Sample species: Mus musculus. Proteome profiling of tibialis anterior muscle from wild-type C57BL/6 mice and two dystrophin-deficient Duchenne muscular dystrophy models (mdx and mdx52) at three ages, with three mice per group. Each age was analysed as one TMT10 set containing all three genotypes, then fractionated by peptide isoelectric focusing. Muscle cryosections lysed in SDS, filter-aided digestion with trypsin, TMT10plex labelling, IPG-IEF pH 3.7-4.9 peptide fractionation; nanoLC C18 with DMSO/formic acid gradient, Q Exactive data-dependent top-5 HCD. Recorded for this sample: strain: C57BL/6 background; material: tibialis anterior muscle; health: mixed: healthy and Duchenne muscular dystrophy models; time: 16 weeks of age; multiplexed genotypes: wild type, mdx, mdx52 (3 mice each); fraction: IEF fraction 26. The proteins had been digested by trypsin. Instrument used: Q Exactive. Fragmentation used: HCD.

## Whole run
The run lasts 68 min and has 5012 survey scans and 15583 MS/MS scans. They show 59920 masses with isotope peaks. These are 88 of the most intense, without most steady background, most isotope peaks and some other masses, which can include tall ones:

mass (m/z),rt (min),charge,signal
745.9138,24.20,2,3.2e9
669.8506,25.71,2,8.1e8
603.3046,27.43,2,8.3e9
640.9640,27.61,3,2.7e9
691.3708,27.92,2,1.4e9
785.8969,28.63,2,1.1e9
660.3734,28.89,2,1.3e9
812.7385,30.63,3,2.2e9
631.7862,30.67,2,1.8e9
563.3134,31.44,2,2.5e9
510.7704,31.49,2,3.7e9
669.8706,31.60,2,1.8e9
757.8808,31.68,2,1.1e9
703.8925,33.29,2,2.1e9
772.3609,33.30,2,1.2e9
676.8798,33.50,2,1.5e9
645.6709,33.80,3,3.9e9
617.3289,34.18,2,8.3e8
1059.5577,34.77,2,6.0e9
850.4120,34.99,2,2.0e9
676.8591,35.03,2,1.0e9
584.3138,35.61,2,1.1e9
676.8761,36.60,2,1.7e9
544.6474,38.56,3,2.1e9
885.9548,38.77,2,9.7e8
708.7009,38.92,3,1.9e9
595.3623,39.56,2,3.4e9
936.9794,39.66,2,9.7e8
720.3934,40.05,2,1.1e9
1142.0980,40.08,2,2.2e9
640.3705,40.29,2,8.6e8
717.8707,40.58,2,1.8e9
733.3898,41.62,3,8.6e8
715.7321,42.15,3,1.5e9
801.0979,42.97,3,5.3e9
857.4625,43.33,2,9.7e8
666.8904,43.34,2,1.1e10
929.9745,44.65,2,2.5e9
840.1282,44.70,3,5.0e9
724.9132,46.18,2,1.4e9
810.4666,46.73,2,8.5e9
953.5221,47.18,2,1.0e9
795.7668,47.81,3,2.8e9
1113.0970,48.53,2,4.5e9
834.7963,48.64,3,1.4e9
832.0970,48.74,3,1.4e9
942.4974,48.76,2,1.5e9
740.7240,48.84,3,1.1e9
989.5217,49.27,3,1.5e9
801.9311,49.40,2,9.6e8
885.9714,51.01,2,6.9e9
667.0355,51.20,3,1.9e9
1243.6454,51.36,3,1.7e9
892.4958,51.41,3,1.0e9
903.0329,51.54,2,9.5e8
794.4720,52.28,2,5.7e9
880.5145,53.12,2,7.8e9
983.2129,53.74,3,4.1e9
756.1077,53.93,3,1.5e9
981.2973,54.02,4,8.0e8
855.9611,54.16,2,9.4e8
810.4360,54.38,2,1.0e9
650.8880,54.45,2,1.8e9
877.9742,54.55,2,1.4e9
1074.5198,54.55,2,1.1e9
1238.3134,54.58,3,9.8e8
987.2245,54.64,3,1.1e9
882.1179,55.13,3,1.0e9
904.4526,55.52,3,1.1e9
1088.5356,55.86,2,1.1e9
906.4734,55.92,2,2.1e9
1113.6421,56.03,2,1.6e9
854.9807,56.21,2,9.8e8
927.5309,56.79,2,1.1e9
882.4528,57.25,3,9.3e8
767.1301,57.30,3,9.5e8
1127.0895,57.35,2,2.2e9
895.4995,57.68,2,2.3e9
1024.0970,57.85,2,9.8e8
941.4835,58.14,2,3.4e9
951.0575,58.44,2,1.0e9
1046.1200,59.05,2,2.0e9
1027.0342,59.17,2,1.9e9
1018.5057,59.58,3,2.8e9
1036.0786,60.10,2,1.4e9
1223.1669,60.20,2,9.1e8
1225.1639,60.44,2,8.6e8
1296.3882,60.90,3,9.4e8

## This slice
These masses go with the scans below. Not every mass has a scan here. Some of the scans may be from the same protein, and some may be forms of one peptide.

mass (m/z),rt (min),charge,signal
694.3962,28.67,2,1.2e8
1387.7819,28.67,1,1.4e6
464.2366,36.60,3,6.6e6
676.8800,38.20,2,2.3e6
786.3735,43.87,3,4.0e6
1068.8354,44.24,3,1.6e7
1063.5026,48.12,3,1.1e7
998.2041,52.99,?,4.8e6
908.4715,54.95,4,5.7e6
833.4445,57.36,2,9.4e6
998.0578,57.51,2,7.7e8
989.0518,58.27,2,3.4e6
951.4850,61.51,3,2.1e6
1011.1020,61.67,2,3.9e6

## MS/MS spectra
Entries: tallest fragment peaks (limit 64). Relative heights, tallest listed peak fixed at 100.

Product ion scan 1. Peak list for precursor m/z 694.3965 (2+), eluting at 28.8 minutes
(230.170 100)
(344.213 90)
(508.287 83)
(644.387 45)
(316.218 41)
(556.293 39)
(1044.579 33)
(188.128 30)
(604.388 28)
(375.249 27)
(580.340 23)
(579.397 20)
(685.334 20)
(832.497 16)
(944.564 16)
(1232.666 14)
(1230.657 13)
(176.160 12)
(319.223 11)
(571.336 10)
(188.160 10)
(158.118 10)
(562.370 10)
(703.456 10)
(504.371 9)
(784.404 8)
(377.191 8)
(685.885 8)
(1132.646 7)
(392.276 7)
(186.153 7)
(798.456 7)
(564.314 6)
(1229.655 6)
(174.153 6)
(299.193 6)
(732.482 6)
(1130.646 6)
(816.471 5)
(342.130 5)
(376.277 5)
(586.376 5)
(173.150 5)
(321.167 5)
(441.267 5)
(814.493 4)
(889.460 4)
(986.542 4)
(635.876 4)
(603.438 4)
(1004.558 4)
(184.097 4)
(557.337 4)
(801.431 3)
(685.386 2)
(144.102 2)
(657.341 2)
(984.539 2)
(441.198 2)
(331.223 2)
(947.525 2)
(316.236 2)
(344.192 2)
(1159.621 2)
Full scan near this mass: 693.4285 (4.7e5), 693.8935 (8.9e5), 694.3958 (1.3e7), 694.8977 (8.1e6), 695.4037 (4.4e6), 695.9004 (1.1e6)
Identified fragments: tag ion = 230.170, a1+ = 316.218, int PDE = 342.130, b1+ = 344.213, y1+ = 376.277, int PDEV = 441.198, b2+ = 441.267, b3+ = 556.293, y2-H2O+ = 586.376, y2+ = 604.388, a4+ = 657.341, b4+ = 685.334, parent-H2O++ = 685.386, parent-NH3++ = 685.885, y3+ = 703.456, b5+ = 784.404, y4-H2O+ = 814.493, y4+ = 832.497, y5+ = 947.525, y6+ = 1044.579
Peptide call: [+229.1629]-NPDEVK[+100.0160]K[+229.1629] (prob. 90%)
Source protein: Parvalbumin alpha (Pvalb, P32848)

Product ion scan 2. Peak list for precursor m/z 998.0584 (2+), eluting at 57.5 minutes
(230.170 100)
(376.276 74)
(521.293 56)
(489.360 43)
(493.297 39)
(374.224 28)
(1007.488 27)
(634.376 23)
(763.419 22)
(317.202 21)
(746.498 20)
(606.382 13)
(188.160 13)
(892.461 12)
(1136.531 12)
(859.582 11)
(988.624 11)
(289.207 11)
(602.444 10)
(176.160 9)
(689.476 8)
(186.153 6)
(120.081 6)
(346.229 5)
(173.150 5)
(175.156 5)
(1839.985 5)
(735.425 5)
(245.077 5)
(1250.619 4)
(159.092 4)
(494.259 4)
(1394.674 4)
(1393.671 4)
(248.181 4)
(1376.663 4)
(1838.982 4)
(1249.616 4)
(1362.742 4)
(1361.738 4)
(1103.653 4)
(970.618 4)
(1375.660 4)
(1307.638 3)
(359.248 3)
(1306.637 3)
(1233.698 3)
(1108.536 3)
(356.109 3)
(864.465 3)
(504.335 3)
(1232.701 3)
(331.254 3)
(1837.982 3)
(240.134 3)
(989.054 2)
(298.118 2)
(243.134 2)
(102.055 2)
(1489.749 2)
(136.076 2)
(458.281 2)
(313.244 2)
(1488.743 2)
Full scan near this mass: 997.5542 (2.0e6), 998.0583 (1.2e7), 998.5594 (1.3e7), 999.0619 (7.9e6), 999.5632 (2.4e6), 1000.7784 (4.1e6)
Identified fragments: immonium E = 102.055, immonium F = 120.081, tag ion = 230.170, int IE = 243.134, int ED = 245.077, a1+ = 289.207, b1+ = 317.202, a2+ = 346.229, y1-NH3+ = 359.248, b2+ = 374.224, y1+ = 376.276, y2+ = 489.360, a3+ = 493.297, b3+ = 521.293, y3+ = 602.444, a4+ = 606.382, b4+ = 634.376, y4+ = 689.476, a5+ = 735.425, y5+ = 746.498, b5+ = 763.419, y6+ = 859.582, a6+ = 864.465, b6+ = 892.461, y7-H2O+ = 970.618, y7+ = 988.624, parent-H2O++ = 989.054, b7+ = 1007.488, y8+ = 1103.653, a8+ = 1108.536, b8+ = 1136.531, y9+ = 1232.701, y9+ 13C = 1233.698, b9+ = 1249.616, b9+ 13C = 1250.619, b10+ = 1306.637, b10+ 13C = 1307.638, y10+ = 1361.738, y10+ 13C = 1362.742, b11-H2O+ = 1375.660, b11-H2O+ 13C = 1376.663, b11+ = 1393.671, b11+ 13C = 1394.674, b12-H2O+ = 1488.743, b12-H2O+ 13C = 1489.749
Peptide call: [+229.1629]-SGFIEEDELGSILK[+229.1629] (prob. 99%)
Source protein: Parvalbumin alpha (Pvalb, P32848)

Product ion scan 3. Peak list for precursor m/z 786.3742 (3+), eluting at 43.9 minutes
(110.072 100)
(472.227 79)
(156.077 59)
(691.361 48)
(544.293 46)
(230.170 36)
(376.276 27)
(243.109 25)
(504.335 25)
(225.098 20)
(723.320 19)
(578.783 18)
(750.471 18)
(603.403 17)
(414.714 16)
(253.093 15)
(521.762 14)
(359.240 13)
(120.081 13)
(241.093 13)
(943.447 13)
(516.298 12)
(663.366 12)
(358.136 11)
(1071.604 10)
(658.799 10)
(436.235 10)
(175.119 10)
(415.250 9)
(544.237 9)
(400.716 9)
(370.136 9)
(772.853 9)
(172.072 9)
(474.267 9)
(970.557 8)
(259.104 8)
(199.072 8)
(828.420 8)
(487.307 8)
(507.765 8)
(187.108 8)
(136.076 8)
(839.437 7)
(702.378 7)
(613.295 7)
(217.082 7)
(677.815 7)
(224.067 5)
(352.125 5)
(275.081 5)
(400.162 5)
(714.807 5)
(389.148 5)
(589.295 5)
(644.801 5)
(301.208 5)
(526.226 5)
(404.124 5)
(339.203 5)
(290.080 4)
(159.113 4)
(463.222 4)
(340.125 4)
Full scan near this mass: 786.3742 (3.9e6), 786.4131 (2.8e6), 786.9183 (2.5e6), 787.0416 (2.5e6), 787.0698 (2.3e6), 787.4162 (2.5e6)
Identified fragments: immonium H = 110.072, immonium F = 120.081, y1+ = 156.077, int VS-CO = 159.113, int VS = 187.108, y2-H2O+ = 225.098, tag ion = 230.170, y2+ = 243.109, int HD = 253.093, int NC[+57.0215] = 275.081, int C[+57.0215]E = 290.080, b1+ = 301.208, y3-H2O+ = 340.125, y3+ = 358.136, int C[+57.0215]EV = 389.148, int FHD = 400.162, int NC[+57.0215]E = 404.124, b5++ = 414.714, b2+ = 415.250, b6-H2O++ = 463.222, b6++ = 472.227, a3+ = 516.298, b7++ = 521.762, y5-H2O+ = 526.226, y5+ = 544.237, b3+ = 544.293, b8++ = 578.783, b9++ = 658.799, a4+ = 663.366, b4+ = 691.361, b10-NH3++ = 714.807, b10++ = 723.320, b11++ = 772.853, b5+ = 828.420, b6+ = 943.447
Peptide call: [+229.1629]-ANEFHDVNC[+57.0215]EVVAVSVDSH (prob. 99%)
Source protein: Thioredoxin-dependent peroxide reductase, mitochondrial (Prdx3, P20108)

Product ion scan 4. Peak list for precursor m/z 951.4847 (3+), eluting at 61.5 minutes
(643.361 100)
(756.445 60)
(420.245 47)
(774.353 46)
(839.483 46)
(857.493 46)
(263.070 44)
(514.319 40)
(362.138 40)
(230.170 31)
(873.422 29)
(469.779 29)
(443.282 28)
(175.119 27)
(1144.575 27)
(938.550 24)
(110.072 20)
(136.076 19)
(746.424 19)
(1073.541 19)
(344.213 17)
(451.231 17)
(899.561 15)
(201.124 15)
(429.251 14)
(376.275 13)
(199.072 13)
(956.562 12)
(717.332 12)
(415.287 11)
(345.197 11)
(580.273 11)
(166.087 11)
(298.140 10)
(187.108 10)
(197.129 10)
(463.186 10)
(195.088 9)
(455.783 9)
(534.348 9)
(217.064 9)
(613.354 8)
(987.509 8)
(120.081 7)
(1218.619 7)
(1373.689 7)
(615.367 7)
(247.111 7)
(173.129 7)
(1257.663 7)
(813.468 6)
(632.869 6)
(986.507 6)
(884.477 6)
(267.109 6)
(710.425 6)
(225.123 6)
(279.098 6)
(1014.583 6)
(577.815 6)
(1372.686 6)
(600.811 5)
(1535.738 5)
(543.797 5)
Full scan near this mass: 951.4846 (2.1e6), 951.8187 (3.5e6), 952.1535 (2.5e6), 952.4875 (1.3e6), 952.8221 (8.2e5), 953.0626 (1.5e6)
Identified fragments: immonium H = 110.072, immonium F = 120.081, immonium Y = 136.076, int TV-CO = 173.129, y1+ = 175.119, int GH = 195.088, int TV = 201.124, tag ion = 230.170, int VM[+15.9949] = 247.111, int M[+15.9949]D = 263.070, int HE = 267.109, int YD = 279.098, b1+ = 344.213, int VM[+15.9949]D = 362.138, a2+ = 415.287, b2+ = 443.282, y3+ = 451.231, int TVM[+15.9949]D = 463.186, b3+ = 514.319, y4+ = 580.273, a4+ = 615.367, b4+ = 643.361, y5+ = 717.332, b5+ = 756.445, y6+ = 774.353, b6-H2O+ = 839.483, b6+ = 857.493, y7+ = 873.422, b7-H2O+ = 938.550, b7+ = 956.562, y8+ = 986.507, y8+ 13C = 987.509, y9+ = 1073.541, y10+ = 1144.575, b9+ = 1218.619, y11+ = 1257.663, y12+ = 1372.686, y12+ 13C = 1373.689, y13+ = 1535.738
Peptide call: [+229.1629]-NVAELTVM[+15.9949]DVYDIASLVGHEFER (prob. 99%)
Source protein: RILP-like protein 1 (Rilpl1, Q9JJC6)

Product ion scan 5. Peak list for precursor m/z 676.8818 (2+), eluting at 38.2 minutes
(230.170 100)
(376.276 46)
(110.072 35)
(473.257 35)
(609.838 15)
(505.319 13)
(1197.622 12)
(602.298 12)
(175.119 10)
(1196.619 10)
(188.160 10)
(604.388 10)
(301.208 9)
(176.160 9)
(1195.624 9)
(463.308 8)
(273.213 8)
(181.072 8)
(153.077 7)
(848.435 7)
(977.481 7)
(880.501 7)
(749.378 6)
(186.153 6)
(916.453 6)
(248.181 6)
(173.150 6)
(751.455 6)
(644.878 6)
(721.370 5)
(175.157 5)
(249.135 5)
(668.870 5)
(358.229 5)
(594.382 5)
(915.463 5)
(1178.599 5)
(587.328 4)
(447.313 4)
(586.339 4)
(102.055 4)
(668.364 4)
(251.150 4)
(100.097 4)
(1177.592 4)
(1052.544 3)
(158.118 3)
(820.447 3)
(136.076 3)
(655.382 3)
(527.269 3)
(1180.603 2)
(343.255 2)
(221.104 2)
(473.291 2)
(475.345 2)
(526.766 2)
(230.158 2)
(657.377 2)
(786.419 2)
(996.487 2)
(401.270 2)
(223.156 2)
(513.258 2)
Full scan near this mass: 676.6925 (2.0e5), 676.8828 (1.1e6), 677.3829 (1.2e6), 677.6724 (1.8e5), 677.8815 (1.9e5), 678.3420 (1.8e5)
Identified fragments: immonium E = 102.055, tag ion = 230.170, a1+ = 273.213, b1+ = 301.208, b2+ = 358.229, y1+ = 376.276, b3+ = 473.257, y2+ = 505.319, b4+ = 602.298, y3+ = 604.388, parent-NH3++ = 668.364, parent-NH3++ 13C = 668.870, y4+ = 751.455, a6+ = 820.447, b6+ = 848.435, y5+ = 880.501, b7+ = 977.481, y7+ = 1052.544
Peptide call: [+229.1629]-AGDEFVEK[+229.1629] (prob. 90%)
Source protein: Hydroxyacyl-coenzyme A dehydrogenase, mitochondrial (Hadh, Q61425)

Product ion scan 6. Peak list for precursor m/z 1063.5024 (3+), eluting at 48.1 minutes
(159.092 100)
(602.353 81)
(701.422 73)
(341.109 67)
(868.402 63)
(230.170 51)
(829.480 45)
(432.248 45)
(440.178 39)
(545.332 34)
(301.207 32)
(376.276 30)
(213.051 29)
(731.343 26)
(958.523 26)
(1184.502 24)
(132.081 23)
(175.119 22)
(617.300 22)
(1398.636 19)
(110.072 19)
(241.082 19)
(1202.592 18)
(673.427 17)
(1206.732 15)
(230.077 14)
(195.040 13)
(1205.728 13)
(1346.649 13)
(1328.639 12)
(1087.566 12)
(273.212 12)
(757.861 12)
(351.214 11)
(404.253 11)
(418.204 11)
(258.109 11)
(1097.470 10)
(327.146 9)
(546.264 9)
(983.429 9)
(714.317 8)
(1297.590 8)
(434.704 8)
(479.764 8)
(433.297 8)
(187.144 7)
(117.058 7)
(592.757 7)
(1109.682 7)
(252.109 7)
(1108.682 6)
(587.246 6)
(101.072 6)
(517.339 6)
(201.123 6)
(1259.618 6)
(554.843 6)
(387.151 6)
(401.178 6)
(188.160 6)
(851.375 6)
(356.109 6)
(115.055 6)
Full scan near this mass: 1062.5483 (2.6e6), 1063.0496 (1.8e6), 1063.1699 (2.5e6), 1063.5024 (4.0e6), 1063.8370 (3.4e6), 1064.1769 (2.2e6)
Identified fragments: immonium Q = 101.072, immonium H = 110.072, immonium W = 159.092, y1+ = 175.119, int VT = 201.123, int ND = 230.077, tag ion = 230.170, int HN = 252.109, int QE = 258.109, a1+ = 273.212, b1+ = 301.207, int QEE = 387.151, y3-NH3+ = 401.178, a2+ = 404.253, y3+ = 418.204, b2+ = 432.248, y7++ = 434.704, a3+ = 517.339, b3+ = 545.332, y4+ = 546.264, y10++ = 592.757, b4+ = 602.353, y5+ = 617.300, a5+ = 673.427, b5+ = 701.422, y6-NH3+ = 714.317, y6+ = 731.343, b6+ = 829.480, y7-NH3+ = 851.375, y7+ = 868.402, b7+ = 958.523, y8+ = 983.429, b8+ = 1087.566, y9+ = 1097.470, y10+ = 1184.502, b9+ = 1202.592, b10+ = 1259.618, y11+ = 1297.590, b11-H2O+ = 1328.639, b11+ = 1346.649, y12+ = 1398.636
Peptide call: [+229.1629]-AMLGVQEEDGSWSAVTLSNDHNAQNER via the M+1 peak (prob. 90%)

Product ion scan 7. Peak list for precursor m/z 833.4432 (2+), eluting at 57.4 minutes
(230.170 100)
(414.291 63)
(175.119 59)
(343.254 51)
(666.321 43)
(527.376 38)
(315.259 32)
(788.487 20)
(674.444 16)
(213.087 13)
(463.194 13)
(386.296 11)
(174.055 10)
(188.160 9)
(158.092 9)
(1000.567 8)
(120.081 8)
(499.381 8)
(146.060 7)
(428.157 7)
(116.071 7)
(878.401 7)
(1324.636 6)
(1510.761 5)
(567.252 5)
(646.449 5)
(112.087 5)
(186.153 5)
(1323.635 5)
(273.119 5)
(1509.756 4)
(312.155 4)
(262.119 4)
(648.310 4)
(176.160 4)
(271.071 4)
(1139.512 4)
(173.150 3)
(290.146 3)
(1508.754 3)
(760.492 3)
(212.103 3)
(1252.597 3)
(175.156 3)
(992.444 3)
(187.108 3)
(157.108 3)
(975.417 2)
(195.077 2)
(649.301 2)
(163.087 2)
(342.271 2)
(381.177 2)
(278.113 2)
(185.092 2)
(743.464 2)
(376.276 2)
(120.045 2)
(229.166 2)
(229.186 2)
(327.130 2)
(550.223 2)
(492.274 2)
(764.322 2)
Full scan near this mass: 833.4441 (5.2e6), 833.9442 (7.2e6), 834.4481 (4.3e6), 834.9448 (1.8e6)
Identified fragments: immonium R-NH3 = 112.087, immonium F = 120.081, y1-H2O+ = 157.108, y1-NH3+ = 158.092, y1+ = 175.119, int PD-CO = 185.092, int VS = 187.108, int NP = 212.103, int PD = 213.087, tag ion = 230.170, int FN = 262.119, y2-NH3+ = 273.119, int SW[+3.9949] = 278.113, y2+ = 290.146, int PDV = 312.155, a1+ = 315.259, int NPD = 327.130, b1+ = 343.254, a2+ = 386.296, b2+ = 414.291, y3-NH3+ = 463.194, a3+ = 499.381, b3+ = 527.376, y4-NH3+ = 550.223, y4+ = 567.252, a4+ = 646.449, y5-H2O+ = 648.310, y5-NH3+ = 649.301, y5+ = 666.321, b4+ = 674.444, a5+ = 760.492, y6-NH3+ = 764.322, b5+ = 788.487, y7+ = 878.401, y8-NH3+ = 975.417, y8+ = 992.444, b7+ = 1000.567, y9+ = 1139.512, y10+ = 1252.597, y11+ = 1323.635, y11+ 13C = 1324.636
Peptide call: [+229.1629]-LALFNPDVSW[+3.9949]DR (prob. 90%)
Source protein: Cytochrome c oxidase subunit NDUFA4 (Ndufa4, Q62425)

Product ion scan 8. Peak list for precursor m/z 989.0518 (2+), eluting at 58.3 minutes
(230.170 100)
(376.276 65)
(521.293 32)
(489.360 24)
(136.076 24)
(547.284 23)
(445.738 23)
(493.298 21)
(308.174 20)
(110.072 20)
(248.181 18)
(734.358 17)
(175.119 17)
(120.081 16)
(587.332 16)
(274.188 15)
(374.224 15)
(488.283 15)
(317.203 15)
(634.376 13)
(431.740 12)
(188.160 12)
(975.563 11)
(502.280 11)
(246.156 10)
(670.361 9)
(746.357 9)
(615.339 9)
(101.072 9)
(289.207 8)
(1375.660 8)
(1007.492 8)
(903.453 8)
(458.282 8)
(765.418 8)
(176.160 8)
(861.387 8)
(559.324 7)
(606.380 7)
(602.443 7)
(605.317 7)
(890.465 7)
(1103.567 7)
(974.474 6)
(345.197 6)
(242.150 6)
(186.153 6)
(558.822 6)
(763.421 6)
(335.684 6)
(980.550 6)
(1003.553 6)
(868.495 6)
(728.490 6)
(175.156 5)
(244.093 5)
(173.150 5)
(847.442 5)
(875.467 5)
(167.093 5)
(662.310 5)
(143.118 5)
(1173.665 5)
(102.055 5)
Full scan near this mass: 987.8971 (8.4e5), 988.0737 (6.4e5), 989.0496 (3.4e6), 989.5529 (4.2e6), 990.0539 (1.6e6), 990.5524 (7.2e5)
Relative to scan 2, this peptide measures about 18.01 Da lighter. Shared peaks include that scan's b2+, b3+, b4+, b5+, b7+, y1+, y2+ and y3+. Moved by the same mass: that scan's b11+ to 1375.660, y5+ to 728.490.
Identified fragments: immonium E = 102.055, immonium F = 120.081, tag ion = 230.170, a1+ = 289.207, b1+ = 317.203, b2+ = 374.224, y1+ = 376.276, y2+ = 489.360, a3+ = 493.298, b3+ = 521.293, y3+ = 602.443, a4+ = 606.380, b4+ = 634.376, y5+ = 728.490, b5+ = 763.421, b7+ = 1007.492, b11+ = 1375.660
Peptide call: [+229.1629]-SGFIEEDELGS[-18.0106]ILK[+229.1629] (prob. 80%); [+229.1629]-SGFIEEDE[-18.0106]LGSILK[+229.1629] (prob. 5%)
Same sequence; the site is what is uncertain.
Source protein: Parvalbumin alpha (Pvalb, P32848)

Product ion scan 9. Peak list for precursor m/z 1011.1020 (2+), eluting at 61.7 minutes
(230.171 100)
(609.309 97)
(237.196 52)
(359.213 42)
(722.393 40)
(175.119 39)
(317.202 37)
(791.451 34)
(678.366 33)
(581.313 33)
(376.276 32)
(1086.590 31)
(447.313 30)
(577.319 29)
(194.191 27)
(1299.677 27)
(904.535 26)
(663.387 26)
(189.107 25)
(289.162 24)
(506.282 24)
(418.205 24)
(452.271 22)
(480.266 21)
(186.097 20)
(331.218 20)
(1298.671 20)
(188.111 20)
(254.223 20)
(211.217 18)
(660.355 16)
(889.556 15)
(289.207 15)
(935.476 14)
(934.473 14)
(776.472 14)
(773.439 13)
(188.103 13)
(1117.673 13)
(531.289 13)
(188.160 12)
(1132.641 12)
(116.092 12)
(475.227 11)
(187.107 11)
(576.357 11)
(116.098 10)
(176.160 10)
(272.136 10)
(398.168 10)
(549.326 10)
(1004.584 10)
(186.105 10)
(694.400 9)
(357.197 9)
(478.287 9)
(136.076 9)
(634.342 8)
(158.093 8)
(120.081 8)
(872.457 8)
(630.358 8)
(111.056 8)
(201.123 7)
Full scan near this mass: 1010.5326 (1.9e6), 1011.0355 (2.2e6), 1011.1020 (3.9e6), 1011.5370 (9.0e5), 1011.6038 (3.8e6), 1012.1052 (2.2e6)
Identified fragments: immonium F = 120.081, tag ion = 230.171, a1+ = 331.218, b1+ = 359.213, y1+ = 376.276, y2+ = 447.313, a2+ = 478.287, b2+ = 506.282, a3+ = 549.326, y3+ = 576.357, b3+ = 577.319, b4-H2O+ = 660.355, y4+ = 663.387, b4+ = 678.366, b5-H2O+ = 773.439, y5+ = 776.472, b5+ = 791.451, y6+ = 889.556, b6+ = 904.535, y7+ = 1004.584, y8+ = 1117.673, b8+ = 1132.641
Peptide call: [+229.1629]-EFATLIIDILSEAK[+229.1629] (prob. 99%)
Source protein: ARF GTPase-activating protein GIT1 (Git1, Q68FF6)

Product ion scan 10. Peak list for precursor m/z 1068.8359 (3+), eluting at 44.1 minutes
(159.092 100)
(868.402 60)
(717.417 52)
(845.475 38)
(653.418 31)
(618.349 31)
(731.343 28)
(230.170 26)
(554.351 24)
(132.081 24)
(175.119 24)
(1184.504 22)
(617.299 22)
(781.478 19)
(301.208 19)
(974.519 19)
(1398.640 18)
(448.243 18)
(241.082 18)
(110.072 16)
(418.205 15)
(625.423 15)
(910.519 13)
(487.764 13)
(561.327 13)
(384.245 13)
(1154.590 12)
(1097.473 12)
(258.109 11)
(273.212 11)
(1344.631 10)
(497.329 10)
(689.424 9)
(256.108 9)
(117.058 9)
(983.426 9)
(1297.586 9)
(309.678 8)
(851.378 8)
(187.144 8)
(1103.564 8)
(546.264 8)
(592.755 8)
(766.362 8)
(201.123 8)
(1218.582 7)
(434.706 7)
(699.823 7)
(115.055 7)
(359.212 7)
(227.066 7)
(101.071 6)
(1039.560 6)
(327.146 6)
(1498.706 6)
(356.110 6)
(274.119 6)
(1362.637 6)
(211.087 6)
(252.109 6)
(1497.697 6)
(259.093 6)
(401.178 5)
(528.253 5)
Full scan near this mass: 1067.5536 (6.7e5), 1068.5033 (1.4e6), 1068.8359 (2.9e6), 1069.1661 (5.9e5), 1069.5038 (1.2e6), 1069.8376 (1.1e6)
Identified fragments: immonium Q = 101.071, immonium H = 110.072, immonium W = 159.092, y1+ = 175.119, int VT = 201.123, tag ion = 230.170, int EE-H2O = 241.082, int HN = 252.109, int SW-H2O = 256.108, int QE = 258.109, int EE = 259.093, a1+ = 273.212, int SW = 274.119, b1+ = 301.208, b2-CH4SO+ = 384.245, y3-NH3+ = 401.178, y3+ = 418.205, y7++ = 434.706, b2+ = 448.243, b3-CH4SO+ = 497.329, y4-H2O+ = 528.253, y4+ = 546.264, b4-CH4SO+ = 554.351, b3+ = 561.327, y10++ = 592.755, y5+ = 617.299, b4+ = 618.349, b5-CH4SO+ = 653.418, a5+ = 689.424, y12++ = 699.823, b5+ = 717.417, y6+ = 731.343, b6-CH4SO+ = 781.478, b6+ = 845.475, y7-NH3+ = 851.378, y7+ = 868.402, b7-CH4SO+ = 910.519, b7+ = 974.519, y8+ = 983.426, b8-CH4SO+ = 1039.560, y9+ = 1097.473, b8+ = 1103.564, b9-CH4SO+ = 1154.590, y10+ = 1184.504, b9+ = 1218.582, y11+ = 1297.586, b11-H2O+ = 1344.631, b11+ = 1362.637, y12+ = 1398.640, y13+ = 1497.697, y13+ 13C = 1498.706
Peptide call: [+229.1629]-AM[+15.9949]LGVQEEDGSWSAVTLSNDHNAQNER via the M+1 peak (prob. 90%)

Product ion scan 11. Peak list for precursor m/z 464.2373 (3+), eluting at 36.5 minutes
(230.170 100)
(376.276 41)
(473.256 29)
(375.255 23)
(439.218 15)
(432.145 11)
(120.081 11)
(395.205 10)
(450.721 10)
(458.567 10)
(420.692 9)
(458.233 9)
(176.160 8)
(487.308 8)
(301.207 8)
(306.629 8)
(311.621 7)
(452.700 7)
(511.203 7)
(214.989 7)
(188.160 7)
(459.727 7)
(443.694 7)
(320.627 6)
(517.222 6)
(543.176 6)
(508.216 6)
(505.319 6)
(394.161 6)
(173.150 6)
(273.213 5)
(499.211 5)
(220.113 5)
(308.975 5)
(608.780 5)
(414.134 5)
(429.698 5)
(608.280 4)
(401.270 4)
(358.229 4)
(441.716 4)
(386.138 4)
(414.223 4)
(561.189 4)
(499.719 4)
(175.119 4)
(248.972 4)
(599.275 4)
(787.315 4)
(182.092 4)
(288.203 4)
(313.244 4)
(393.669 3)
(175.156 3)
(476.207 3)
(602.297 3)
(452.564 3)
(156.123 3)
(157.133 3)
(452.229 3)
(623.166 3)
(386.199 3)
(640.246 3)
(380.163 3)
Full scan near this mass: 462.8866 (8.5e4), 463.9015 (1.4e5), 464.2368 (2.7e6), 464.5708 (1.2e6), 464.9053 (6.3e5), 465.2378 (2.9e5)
Identified fragments: no ion series assigned
Peptide call: no reliable match

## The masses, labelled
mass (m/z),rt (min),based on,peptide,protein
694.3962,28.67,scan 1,[+229.1629]-NPDEVK[+100.0160]K[+229.1629],Pvalb
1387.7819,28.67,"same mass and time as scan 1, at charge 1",[+229.1629]-NPDEVK[+100.0160]K[+229.1629],Pvalb
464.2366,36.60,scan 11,unassigned,-
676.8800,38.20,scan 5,[+229.1629]-AGDEFVEK[+229.1629],Hadh
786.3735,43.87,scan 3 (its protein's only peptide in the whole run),[+229.1629]-ANEFHDVNC[+57.0215]EVVAVSVDSH,Prdx3 (rests on one peptide)
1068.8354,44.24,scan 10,[+229.1629]-AM[+15.9949]LGVQEEDGSWSAVTLSNDHNAQNER via the M+1 peak,-
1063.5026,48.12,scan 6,[+229.1629]-AMLGVQEEDGSWSAVTLSNDHNAQNER via the M+1 peak,-
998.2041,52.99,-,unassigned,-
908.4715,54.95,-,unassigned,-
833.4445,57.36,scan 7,[+229.1629]-LALFNPDVSW[+3.9949]DR,Ndufa4
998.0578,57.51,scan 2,[+229.1629]-SGFIEEDELGSILK[+229.1629],Pvalb
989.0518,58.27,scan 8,[+229.1629]-SGFIEEDELGS[-18.0106]ILK[+229.1629] (site uncertain),Pvalb
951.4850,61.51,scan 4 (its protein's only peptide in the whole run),[+229.1629]-NVAELTVM[+15.9949]DVYDIASLVGHEFER,Rilpl1 (rests on one peptide)
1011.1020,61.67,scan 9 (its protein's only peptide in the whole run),[+229.1629]-EFATLIIDILSEAK[+229.1629],Git1 (rests on one peptide)

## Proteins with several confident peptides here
- Scans 1, 2 and 8: 2 peptides of Parvalbumin alpha (Pvalb, P32848). These scans cover residues 40-46 and 56-69 of its 110 residues.